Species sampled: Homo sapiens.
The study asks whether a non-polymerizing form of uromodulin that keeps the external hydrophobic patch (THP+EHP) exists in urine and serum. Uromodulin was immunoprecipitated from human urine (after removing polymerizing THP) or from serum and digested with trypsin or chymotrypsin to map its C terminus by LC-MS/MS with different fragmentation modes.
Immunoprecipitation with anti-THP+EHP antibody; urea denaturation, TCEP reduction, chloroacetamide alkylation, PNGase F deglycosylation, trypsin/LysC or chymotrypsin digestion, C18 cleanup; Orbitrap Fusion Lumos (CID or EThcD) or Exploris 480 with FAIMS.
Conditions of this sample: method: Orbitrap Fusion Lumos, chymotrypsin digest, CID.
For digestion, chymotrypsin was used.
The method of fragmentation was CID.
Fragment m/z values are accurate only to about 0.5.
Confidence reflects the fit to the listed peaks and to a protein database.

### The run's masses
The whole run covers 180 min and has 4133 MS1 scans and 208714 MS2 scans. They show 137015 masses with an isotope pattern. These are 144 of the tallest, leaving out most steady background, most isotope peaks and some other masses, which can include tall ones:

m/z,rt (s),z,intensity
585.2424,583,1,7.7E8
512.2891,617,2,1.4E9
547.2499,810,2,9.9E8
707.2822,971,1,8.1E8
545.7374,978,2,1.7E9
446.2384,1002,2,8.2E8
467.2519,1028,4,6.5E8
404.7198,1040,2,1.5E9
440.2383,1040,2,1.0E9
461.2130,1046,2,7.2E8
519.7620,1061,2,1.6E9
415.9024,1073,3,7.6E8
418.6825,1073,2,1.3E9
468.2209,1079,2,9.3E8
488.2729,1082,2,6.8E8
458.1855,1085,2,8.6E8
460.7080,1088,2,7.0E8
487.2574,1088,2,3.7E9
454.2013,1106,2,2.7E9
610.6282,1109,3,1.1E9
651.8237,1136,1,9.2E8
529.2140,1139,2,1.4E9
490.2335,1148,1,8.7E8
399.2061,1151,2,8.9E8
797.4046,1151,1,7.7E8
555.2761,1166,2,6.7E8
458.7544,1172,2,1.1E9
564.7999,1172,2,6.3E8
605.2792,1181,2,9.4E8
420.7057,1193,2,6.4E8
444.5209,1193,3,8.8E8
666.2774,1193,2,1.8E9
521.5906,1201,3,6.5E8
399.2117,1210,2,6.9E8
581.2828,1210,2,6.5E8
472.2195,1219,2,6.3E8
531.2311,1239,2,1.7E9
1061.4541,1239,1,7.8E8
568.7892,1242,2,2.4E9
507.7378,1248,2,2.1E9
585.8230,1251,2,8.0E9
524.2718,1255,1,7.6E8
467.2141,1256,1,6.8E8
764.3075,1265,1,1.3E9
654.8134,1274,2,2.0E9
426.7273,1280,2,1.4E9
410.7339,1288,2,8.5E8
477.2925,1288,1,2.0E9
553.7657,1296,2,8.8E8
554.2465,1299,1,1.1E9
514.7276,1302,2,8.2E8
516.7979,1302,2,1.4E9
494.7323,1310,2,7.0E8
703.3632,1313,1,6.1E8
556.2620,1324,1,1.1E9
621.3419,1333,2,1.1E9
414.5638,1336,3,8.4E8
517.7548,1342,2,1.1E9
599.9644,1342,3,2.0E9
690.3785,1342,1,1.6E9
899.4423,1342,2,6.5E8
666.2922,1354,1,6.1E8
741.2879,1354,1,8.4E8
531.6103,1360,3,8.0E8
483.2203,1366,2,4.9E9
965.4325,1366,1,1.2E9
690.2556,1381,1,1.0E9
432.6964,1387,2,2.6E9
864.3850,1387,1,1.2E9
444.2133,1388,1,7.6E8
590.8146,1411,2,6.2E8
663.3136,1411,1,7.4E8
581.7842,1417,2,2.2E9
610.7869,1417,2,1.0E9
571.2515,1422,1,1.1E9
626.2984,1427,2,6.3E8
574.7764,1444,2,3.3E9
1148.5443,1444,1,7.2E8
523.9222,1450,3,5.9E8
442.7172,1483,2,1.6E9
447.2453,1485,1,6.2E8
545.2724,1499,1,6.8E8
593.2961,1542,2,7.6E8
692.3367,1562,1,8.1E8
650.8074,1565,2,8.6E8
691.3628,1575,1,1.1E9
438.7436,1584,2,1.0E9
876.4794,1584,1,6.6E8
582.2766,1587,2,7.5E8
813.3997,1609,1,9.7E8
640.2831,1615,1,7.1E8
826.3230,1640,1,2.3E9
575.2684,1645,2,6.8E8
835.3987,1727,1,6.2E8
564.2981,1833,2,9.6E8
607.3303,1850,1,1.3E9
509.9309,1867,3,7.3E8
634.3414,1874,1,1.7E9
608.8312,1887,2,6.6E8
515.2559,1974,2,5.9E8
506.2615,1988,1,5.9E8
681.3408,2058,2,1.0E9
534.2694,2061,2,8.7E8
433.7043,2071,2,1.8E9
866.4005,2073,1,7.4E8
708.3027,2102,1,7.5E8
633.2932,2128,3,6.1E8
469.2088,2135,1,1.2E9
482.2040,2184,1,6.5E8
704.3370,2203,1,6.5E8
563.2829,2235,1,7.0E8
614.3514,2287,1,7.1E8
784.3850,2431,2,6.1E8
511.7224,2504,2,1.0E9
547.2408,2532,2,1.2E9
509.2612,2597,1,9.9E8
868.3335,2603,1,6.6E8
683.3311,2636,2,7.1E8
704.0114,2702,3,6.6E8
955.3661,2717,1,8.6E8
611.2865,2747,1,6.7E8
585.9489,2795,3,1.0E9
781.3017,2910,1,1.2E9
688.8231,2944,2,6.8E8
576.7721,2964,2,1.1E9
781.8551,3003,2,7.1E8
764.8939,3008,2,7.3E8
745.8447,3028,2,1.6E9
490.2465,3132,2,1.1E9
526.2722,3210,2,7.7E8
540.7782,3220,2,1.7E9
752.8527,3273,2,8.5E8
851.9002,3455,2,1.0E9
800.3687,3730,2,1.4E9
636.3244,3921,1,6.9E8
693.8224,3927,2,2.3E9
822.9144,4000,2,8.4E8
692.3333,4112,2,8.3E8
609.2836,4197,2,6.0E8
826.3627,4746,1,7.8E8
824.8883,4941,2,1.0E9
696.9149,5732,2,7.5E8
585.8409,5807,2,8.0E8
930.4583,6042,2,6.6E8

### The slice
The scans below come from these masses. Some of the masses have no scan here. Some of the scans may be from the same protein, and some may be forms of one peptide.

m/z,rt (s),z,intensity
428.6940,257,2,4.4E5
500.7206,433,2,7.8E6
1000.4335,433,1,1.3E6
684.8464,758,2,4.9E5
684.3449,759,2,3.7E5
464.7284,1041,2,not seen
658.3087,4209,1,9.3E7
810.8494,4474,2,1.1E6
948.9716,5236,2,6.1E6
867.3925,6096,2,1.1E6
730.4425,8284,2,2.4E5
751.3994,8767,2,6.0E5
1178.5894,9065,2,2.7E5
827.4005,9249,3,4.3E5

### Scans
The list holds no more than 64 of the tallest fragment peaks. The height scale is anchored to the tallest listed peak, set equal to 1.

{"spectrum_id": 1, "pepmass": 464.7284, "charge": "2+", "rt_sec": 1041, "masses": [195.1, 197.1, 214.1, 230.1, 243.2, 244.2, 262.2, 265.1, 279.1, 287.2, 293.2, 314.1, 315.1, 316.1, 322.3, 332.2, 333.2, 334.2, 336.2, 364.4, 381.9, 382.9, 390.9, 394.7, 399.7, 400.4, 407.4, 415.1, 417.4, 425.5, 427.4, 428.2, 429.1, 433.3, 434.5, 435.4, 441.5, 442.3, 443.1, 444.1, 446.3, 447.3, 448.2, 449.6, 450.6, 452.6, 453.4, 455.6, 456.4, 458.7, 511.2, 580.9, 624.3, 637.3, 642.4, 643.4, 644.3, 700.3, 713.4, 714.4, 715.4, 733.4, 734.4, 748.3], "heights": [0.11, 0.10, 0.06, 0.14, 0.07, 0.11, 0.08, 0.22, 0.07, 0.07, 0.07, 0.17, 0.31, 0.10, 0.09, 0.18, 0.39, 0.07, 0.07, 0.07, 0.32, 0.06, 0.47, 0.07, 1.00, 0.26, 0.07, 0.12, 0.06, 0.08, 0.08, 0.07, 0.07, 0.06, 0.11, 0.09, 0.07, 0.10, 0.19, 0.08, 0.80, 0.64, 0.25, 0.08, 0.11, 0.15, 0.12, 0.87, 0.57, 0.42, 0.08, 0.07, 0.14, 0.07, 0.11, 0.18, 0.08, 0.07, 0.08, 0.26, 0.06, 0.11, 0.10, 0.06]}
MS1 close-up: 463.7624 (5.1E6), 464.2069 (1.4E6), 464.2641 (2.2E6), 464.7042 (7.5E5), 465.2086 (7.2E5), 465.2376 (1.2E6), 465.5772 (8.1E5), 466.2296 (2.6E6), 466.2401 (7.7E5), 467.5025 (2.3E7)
Top candidate: unidentified

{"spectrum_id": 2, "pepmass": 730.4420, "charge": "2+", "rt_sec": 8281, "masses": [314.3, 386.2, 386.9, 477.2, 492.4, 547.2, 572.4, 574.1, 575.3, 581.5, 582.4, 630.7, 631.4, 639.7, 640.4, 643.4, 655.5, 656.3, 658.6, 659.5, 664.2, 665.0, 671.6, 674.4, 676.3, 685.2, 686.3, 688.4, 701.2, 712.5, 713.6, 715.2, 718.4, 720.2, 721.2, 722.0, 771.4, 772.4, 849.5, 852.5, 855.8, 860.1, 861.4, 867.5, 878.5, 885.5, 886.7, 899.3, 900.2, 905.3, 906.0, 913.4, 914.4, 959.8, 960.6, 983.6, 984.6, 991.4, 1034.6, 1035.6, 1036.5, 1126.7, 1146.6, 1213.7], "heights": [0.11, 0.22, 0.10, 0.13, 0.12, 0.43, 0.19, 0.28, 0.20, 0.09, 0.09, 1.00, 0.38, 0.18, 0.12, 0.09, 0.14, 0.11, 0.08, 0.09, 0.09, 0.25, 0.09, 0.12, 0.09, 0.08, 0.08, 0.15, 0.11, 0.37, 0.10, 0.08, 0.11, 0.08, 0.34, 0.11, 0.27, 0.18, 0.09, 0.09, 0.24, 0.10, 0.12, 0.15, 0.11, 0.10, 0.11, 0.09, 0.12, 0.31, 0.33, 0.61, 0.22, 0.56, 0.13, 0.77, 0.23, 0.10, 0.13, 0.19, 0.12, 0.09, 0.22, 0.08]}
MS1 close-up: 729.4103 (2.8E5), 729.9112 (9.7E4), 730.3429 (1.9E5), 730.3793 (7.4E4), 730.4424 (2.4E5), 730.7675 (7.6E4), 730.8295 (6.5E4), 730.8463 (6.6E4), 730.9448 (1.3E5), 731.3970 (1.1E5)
Top candidate: SIIYPVVIKISDL
ID confidence: high
Ion assignments:
* 575.3 = y5
* 688.4 = y6 +I
* 983.6 = y9 +PVV
* 492.4 = y9(2+)
* 1146.6 = y10 +Y
* 630.7 = y11(2+) +I
* 314.3 = b3 +SII
* 477.2 = b4 +Y
* 885.5 = b8
* 1126.7 = b10 +KI
* 1213.7 = b11 +S
* 867.5 = b8-H2O
* 721.2 = p-H2O(2+)
* 984.6 = y9 13C

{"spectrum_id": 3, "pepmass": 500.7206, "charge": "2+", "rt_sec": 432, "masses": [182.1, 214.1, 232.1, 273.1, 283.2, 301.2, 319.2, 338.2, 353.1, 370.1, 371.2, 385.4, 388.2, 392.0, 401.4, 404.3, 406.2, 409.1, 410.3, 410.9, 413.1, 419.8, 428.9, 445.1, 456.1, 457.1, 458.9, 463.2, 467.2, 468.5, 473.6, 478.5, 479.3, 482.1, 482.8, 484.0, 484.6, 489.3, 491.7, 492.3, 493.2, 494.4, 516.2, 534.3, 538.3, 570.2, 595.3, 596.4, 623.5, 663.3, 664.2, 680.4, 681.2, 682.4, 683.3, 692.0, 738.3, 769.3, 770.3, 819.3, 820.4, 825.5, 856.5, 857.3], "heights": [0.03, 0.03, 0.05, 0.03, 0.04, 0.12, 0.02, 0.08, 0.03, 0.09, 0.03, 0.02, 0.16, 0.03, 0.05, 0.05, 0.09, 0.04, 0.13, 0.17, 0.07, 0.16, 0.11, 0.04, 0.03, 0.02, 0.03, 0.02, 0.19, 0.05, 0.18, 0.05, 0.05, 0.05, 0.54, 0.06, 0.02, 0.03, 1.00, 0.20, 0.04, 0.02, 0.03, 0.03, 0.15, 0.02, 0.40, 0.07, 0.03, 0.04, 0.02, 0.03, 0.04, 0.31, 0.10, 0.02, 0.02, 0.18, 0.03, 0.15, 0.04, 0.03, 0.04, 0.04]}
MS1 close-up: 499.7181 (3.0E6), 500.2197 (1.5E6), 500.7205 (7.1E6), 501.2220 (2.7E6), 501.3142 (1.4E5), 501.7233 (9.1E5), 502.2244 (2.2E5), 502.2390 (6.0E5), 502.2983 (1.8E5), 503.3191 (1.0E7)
Top candidate: SGSSSGAERY
ID confidence: high
Ion assignments:
* 182.1 = y1 +Y
* 338.2 = y2 +R
* 467.2 = y3 +E
* 538.3 = y4 +A
* 595.3 = y5 +G
* 682.4 = y6 +S
* 769.3 = y7 +S
* 428.9 = y8(2+) +S
* 232.1 = b3 +SGS
* 319.2 = b4 +S
* 406.2 = b5 +S
* 463.2 = b6 +G
* 534.3 = b7 +A
* 663.3 = b8 +E
* 819.3 = b9 +R
* 410.3 = b9(2+)
* 419.8 = y8-H2O(2+)
* 214.1 = b3-H2O
* 301.2 = b4-H2O
* 388.2 = b5-H2O
* 445.1 = b6-H2O
* 516.2 = b7-H2O
* 491.7 = p-H2O(2+)
* 596.4 = y5 13C
* 683.3 = y6 13C
* 770.3 = y7 13C
* 820.4 = b9 13C

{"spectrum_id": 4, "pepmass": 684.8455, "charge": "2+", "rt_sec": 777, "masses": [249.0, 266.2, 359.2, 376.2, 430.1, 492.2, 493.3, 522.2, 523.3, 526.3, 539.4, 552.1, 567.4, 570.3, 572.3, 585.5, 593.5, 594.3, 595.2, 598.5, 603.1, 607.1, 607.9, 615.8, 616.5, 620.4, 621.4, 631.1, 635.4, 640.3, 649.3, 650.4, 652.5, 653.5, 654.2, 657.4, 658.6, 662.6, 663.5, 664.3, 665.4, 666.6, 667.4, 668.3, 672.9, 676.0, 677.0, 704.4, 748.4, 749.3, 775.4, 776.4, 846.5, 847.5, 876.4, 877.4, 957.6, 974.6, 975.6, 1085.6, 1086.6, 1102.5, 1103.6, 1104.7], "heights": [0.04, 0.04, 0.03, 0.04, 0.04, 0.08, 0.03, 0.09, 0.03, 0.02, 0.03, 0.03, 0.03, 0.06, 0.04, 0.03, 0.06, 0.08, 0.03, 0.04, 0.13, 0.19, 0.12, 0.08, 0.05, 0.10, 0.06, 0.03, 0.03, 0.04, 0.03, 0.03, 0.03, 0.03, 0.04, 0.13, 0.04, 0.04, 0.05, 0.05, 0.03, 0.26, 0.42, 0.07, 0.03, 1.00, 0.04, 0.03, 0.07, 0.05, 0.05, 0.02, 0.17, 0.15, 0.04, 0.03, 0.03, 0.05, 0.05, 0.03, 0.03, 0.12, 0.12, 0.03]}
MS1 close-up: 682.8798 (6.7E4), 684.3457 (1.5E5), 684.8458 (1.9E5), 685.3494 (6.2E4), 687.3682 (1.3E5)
Top candidate: HQQQPEKGPRY isolated at M+1
ID confidence: high
Ion assignments:
* 492.2 = y4
* 620.4 = y5 +K
* 846.5 = y7 +PE
* 974.6 = y8 +Q
* 1102.5 = y9 +Q
* 615.8 = y10(2+) +Q
* 266.2 = b2 +HQ
* 522.2 = b4 +QQ
* 748.4 = b6 +PE
* 876.4 = b7 +K
* 594.3 = b10(2+) +GPR
* 957.6 = y8-NH3
* 1085.6 = y9-NH3
* 249.0 = b2-NH3
* 376.2 = b3-H2O
* 493.3 = y4 13C
* 523.3 = b4 13C

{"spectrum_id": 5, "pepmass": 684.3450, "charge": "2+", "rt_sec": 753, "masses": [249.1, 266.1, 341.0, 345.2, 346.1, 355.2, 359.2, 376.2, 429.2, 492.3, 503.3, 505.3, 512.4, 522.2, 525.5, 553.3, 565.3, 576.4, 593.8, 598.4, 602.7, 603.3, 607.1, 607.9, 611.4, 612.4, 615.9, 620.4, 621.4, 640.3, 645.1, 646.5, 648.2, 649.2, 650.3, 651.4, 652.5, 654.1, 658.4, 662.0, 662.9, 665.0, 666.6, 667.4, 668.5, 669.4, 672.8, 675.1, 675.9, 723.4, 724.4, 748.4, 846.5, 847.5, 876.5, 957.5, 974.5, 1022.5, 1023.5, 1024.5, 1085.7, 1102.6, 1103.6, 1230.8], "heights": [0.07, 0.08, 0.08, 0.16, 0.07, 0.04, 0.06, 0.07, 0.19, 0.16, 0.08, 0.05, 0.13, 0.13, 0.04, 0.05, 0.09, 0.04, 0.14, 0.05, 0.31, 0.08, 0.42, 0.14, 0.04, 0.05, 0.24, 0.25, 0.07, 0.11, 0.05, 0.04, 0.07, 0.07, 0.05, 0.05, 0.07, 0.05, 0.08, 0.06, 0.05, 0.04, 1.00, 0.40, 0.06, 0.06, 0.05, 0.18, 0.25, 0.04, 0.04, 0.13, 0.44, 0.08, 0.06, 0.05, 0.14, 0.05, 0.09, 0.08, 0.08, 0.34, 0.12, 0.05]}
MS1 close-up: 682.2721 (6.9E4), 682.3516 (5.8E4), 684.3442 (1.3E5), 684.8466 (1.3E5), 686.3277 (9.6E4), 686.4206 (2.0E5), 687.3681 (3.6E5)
Top candidate: HQQQPEKGPRY
ID confidence: high
Ion assignments:
* 492.3 = y4
* 620.4 = y5 +K
* 846.5 = y7 +PE
* 974.5 = y8 +Q
* 1102.6 = y9 +Q
* 1230.8 = y10 +Q
* 615.9 = y10(2+)
* 266.1 = b2 +HQ
* 522.2 = b4 +QQ
* 748.4 = b6 +PE
* 876.5 = b7 +K
* 593.8 = b10(2+) +GPR
* 603.3 = y5-NH3
* 957.5 = y8-NH3
* 249.1 = b2-NH3
* 376.2 = b3-H2O
* 505.3 = b4-NH3
* 675.1 = p-H2O(2+)
* 621.4 = y5 13C
* 847.5 = y7 13C
* 1103.6 = y9 13C

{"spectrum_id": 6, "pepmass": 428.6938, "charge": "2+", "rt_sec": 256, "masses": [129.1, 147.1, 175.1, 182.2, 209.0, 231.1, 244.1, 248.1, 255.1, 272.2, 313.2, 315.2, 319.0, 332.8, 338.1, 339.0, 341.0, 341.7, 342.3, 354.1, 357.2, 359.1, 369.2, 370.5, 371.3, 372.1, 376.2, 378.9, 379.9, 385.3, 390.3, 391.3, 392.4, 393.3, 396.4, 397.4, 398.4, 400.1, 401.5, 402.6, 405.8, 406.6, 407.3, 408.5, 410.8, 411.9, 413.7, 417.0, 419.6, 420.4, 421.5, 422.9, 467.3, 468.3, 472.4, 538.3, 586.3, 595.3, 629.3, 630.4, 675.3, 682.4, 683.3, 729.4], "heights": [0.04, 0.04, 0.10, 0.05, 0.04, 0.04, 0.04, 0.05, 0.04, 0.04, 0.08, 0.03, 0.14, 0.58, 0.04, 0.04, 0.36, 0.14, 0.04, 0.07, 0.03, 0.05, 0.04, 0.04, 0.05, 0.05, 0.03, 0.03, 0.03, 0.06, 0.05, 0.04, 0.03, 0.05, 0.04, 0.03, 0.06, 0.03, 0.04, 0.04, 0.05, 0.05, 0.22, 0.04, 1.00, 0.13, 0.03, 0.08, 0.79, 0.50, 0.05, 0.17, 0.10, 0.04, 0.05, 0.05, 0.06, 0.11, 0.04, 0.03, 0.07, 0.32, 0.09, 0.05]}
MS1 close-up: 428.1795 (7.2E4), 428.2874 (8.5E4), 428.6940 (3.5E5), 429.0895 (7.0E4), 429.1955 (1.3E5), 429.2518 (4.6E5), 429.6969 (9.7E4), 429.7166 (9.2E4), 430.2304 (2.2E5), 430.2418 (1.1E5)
Compared with scan 3, this peptide measures about 144.05 Da lighter. Shared peaks include that scan's y1, y3, y4, y5 and y6. Moved by the same mass: scan 3's b4 to 175.1 (b2 here), b7 to 390.3 (b5 here), b9 to 675.3 (b7 here).
Top candidate: SSSGAERY
ID confidence: high
Ion assignments:
* 182.2 = y1 +Y
* 467.3 = y3 +ER
* 538.3 = y4 +A
* 595.3 = y5 +G
* 682.4 = y6 +S
* 341.7 = y6(2+)
* 175.1 = b2 +SS
* 390.3 = b5 +SGA
* 675.3 = b7 +ER
* 332.8 = y6-H2O(2+)
* 244.1 = b3-H2O
* 372.1 = b5-H2O
* 147.1 = a2
* 419.6 = p-H2O(2+)
* 468.3 = y3 13C
* 683.3 = y6 13C

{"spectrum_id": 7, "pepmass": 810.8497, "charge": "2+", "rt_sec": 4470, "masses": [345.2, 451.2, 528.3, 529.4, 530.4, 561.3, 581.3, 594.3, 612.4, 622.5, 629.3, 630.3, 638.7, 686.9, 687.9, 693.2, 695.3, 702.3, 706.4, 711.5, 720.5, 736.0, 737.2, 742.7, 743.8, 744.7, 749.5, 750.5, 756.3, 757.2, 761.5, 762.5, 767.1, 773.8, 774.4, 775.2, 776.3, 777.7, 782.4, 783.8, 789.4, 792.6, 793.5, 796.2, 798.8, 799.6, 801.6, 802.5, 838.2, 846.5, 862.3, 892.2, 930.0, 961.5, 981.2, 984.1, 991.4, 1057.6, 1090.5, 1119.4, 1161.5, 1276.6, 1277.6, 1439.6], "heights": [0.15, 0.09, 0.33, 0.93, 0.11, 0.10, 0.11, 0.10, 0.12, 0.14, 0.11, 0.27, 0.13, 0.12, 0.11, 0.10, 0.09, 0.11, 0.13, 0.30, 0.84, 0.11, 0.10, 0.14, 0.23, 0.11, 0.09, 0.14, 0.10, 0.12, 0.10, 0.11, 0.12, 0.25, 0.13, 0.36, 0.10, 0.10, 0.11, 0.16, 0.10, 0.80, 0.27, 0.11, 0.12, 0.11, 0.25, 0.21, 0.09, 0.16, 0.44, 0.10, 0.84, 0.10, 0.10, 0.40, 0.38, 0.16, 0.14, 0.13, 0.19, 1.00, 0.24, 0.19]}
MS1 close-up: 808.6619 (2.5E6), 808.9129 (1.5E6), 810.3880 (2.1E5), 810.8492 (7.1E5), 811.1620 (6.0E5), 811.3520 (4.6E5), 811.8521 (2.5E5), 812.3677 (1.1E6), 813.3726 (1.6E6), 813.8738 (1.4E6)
Top candidate: TISSLQSEDEADYY
ID confidence: high
Ion assignments:
* 345.2 = y2 +YY
* 775.2 = y6
* 991.4 = y8 +SE
* 1119.4 = y9 +Q
* 630.3 = b6
* 846.5 = b8 +SE
* 961.5 = b9 +D
* 1090.5 = b10 +E
* 1161.5 = b11 +A
* 1276.6 = b12 +D
* 1439.6 = b13 +Y
* 757.2 = y6-H2O
* 612.4 = b6-H2O
* 776.3 = y6 13C
* 1277.6 = b12 13C

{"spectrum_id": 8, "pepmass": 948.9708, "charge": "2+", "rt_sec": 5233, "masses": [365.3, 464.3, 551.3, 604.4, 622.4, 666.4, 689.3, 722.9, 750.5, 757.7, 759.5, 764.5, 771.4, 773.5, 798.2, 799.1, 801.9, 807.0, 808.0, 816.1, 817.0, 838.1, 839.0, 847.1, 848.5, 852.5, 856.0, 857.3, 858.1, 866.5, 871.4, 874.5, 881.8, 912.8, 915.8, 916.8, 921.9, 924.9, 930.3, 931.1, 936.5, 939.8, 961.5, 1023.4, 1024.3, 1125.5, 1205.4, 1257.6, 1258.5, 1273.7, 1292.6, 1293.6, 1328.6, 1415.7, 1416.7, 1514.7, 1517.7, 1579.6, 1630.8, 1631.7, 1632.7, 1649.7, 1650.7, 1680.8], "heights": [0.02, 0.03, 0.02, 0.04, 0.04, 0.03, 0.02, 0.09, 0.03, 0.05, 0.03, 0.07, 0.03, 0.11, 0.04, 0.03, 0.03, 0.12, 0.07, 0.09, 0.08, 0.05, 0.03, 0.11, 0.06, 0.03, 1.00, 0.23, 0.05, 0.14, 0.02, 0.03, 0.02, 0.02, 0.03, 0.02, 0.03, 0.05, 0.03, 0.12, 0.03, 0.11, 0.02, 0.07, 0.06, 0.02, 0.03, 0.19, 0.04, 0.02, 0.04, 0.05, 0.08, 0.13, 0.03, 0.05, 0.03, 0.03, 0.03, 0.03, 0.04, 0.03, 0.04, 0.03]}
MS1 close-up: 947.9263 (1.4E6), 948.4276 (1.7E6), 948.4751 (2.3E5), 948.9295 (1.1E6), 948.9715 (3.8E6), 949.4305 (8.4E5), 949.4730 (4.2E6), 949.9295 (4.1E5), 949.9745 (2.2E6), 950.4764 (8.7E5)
Top candidate: SVPVVSAPHSPSQDELTF
ID confidence: high
Ion assignments:
* 936.5 = y8
* 1023.4 = y9 +S
* 1257.6 = y11 +PH
* 1328.6 = y12 +A
* 1415.7 = y13 +S
* 1514.7 = y14 +V
* 856.0 = y16(2+) +PV
* 874.5 = b9
* 961.5 = b10 +S
* 1273.7 = b13 +PSQ
* 1517.7 = b15 +DE
* 1630.8 = b16 +L
* 816.1 = b16(2+)
* 866.5 = b17(2+) +T
* 847.1 = y16-H2O(2+)
* 365.3 = b4-H2O
* 464.3 = b5-H2O
* 551.3 = b6-H2O
* 622.4 = b7-H2O
* 807.0 = b16-H2O(2+)
* 939.8 = p-H2O(2+)
* 1258.5 = y11 13C
* 1416.7 = y13 13C
* 1631.7 = b16 13C

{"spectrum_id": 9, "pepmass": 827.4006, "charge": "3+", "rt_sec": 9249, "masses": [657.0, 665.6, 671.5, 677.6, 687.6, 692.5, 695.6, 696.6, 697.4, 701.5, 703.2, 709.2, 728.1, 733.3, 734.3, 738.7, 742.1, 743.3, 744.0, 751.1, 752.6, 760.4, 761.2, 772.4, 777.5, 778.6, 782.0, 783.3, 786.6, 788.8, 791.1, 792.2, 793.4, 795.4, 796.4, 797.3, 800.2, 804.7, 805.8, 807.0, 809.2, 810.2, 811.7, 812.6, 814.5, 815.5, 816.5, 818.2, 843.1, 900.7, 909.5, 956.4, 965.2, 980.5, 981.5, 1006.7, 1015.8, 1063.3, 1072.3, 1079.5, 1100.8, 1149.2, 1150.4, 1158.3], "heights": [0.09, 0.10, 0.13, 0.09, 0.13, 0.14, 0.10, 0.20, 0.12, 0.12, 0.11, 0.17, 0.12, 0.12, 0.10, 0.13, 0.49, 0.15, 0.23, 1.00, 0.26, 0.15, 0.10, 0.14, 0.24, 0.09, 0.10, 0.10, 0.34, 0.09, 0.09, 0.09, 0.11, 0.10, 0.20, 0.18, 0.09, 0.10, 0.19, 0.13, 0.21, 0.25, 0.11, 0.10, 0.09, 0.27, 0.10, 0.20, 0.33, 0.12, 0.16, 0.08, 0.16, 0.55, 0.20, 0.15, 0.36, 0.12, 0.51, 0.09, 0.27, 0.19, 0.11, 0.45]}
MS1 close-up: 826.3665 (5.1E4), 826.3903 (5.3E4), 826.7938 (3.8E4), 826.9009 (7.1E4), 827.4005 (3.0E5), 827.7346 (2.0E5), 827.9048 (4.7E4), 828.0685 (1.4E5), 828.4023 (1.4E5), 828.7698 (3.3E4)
Top candidate: EAGKDKVNPDEFAVALDETLGDF
ID confidence: high
Ion assignments:
* 796.4 = y7
* 909.5 = y8 +L
* 980.5 = y9 +A
* 1079.5 = y10 +V
* 701.5 = b13(2+)
* 751.1 = b14(2+) +V
* 786.6 = b15(2+) +A
* 843.1 = b16(2+) +L
* 900.7 = b17(2+) +D
* 965.2 = b18(2+) +E
* 1015.8 = b19(2+) +T
* 1072.3 = b20(2+) +L
* 1100.8 = b21(2+) +G
* 1158.3 = b22(2+) +D
* 742.1 = y20(3+) or b14-H2O(2+)
* 981.5 = y9 13C

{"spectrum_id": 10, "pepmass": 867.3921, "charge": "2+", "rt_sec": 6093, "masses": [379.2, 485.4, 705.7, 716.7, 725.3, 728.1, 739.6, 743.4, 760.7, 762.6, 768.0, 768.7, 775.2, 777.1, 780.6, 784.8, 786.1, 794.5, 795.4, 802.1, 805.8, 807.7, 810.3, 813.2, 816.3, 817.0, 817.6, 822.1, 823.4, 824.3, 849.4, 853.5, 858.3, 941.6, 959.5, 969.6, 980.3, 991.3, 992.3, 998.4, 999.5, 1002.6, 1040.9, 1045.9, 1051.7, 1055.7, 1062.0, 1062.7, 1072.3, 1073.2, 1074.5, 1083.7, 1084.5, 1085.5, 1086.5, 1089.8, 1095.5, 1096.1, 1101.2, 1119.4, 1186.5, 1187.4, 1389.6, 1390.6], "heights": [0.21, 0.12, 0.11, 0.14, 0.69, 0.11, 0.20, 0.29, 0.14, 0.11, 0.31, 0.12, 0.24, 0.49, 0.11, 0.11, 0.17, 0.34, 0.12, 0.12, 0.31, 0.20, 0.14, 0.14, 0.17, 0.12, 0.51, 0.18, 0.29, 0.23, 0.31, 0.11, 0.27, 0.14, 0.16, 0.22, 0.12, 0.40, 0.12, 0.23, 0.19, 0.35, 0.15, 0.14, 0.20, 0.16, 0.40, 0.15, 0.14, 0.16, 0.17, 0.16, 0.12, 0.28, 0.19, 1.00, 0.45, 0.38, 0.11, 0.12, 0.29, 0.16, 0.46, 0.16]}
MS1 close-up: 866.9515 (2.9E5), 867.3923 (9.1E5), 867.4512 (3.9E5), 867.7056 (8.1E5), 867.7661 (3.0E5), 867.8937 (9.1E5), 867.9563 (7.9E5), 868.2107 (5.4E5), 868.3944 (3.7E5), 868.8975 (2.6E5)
Relative to scan 7, the neutral mass is about 113.08 Da heavier. Recurring here: that scan's y6, y8 and y9. Shifted by that mass: scan 7's b6 to 743.4 (b7 here), b8 to 959.5 (b9 here), b9 to 1074.5 (b10 here), b12 to 1389.6 (b13 here).
Top candidate: LTISSLQSEDEADYY
ID confidence: fairly high
Ion assignments:
* 775.2 = y6
* 991.3 = y8 +SE
* 1119.4 = y9 +Q
* 743.4 = b7
* 959.5 = b9 +SE
* 1074.5 = b10 +D
* 1389.6 = b13 +EAD
* 941.6 = b9-H2O
* 1186.5 = b11-NH3
* 858.3 = p-H2O(2+)
* 992.3 = y8 13C
* 1187.4 = b11-NH3 13C
* 1390.6 = b13 13C

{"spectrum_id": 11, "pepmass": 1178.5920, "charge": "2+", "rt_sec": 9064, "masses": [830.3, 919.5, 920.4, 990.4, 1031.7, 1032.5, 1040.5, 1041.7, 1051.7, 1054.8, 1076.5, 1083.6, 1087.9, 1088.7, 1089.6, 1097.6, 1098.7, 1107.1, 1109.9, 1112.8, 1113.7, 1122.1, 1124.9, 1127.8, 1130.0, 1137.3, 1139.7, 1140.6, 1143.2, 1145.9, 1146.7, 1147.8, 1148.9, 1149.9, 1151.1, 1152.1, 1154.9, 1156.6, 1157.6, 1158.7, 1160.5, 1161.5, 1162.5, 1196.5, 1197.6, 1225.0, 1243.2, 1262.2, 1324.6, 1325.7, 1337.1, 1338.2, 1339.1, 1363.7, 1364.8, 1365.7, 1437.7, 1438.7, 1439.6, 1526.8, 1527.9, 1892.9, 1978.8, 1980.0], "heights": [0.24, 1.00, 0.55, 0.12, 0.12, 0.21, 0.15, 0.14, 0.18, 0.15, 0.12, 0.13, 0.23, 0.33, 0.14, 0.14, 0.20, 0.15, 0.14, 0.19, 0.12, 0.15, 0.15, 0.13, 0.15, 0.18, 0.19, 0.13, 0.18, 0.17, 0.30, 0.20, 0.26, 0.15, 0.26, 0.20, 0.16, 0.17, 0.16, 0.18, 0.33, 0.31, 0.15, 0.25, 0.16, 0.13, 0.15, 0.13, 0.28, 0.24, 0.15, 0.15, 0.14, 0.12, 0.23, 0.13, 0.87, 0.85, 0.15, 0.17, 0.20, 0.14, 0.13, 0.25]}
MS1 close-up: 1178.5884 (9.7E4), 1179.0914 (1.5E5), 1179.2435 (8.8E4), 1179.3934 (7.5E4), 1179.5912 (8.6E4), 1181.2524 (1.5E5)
Top candidate: TEHVFTDPLGVQIPEDLSPVY
ID confidence: fairly high
Ion assignments:
* 919.5 = y8
* 1032.5 = y9 +I
* 1160.5 = y10 +Q
* 1526.8 = y14
* 830.3 = b7
* 1040.5 = b9 +PL
* 1097.6 = b10 +G
* 1196.5 = b11 +V
* 1324.6 = b12 +Q
* 1437.7 = b13 +I
* 1978.8 = b18
* 920.4 = y8 13C
* 1197.6 = b11 13C
* 1325.7 = b12 13C
* 1438.7 = b13 13C
* 1527.9 = y14 13C

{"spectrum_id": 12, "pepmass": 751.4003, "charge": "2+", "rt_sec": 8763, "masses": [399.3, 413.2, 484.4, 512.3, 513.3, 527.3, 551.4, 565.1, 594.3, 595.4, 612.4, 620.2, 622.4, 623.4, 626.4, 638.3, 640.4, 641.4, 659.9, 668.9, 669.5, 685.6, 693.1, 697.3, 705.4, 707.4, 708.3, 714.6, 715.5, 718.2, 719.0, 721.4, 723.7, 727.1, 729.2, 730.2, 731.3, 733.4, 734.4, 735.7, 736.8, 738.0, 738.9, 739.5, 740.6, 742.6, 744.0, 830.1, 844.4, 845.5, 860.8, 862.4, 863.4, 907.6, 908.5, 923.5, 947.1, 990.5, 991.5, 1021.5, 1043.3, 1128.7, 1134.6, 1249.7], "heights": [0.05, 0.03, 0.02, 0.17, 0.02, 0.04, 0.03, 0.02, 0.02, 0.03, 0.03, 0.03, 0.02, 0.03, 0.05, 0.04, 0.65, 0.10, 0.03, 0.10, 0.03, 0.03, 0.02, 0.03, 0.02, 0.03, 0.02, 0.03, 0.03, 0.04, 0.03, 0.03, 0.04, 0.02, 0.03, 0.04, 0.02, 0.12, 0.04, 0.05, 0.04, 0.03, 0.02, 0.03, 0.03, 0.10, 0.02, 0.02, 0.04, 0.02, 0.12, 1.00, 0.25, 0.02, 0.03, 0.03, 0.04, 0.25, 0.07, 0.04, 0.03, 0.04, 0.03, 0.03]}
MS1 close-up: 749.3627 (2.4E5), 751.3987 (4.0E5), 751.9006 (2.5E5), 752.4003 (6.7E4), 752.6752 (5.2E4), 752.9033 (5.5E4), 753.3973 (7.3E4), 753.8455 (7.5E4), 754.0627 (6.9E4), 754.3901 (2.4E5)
Top candidate: IIDAVQPGNILDSF
ID confidence: high
Ion assignments:
* 594.3 = y5
* 708.3 = y6 +N
* 862.4 = y8 +PG
* 990.5 = y9 +Q
* 413.2 = b4
* 512.3 = b5 +V
* 640.4 = b6 +Q
* 908.5 = b9 +PGN
* 1021.5 = b10 +I
* 1134.6 = b11 +L
* 1249.7 = b12 +D
* 844.4 = y8-H2O
* 622.4 = b6-H2O
* 623.4 = b6-NH3
* 484.4 = a5
* 612.4 = a6
* 742.6 = p-H2O(2+)
* 513.3 = b5 13C
* 641.4 = b6 13C
* 845.5 = y8-H2O 13C
* 863.4 = y8 13C
* 991.5 = y9 13C

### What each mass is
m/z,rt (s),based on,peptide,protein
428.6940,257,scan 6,SSSGAERY,IGLV4-69
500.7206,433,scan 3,SGSSSGAERY,IGLV4-69
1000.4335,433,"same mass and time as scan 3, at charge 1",SGSSSGAERY,IGLV4-69
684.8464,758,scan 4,HQQQPEKGPRY isolated at M+1,IGLV4-69
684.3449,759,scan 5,HQQQPEKGPRY,IGLV4-69
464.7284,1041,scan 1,unknown,-
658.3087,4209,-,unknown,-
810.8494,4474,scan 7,TISSLQSEDEADYY,IGLV4-69
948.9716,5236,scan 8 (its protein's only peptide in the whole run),SVPVVSAPHSPSQDELTF,ICOSLG (rests on one peptide)
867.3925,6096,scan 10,LTISSLQSEDEADYY,IGLV4-69
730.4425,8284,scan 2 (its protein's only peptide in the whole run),SIIYPVVIKISDL,CRHBP (rests on one peptide)
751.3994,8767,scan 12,IIDAVQPGNILDSF,SPAG9
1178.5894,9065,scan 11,TEHVFTDPLGVQIPEDLSPVY,SPAG9
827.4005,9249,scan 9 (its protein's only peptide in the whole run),EAGKDKVNPDEFAVALDETLGDF,GIPC2 (rests on one peptide)

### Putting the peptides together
- Scans 3, 4, 5, 6, 7 and 10: 5 peptides of Immunoglobulin lambda variable 4-69 (IGLV4-69, A0A075B6H9). These scans cover residues 56-66 and 87-111 of its 119 residues.
- Scans 11 and 12: 2 peptides of C-Jun-amino-terminal kinase-interacting protein 4 (SPAG9, O60271). These scans cover residues 772-785 and 915-935 of its 1321 residues.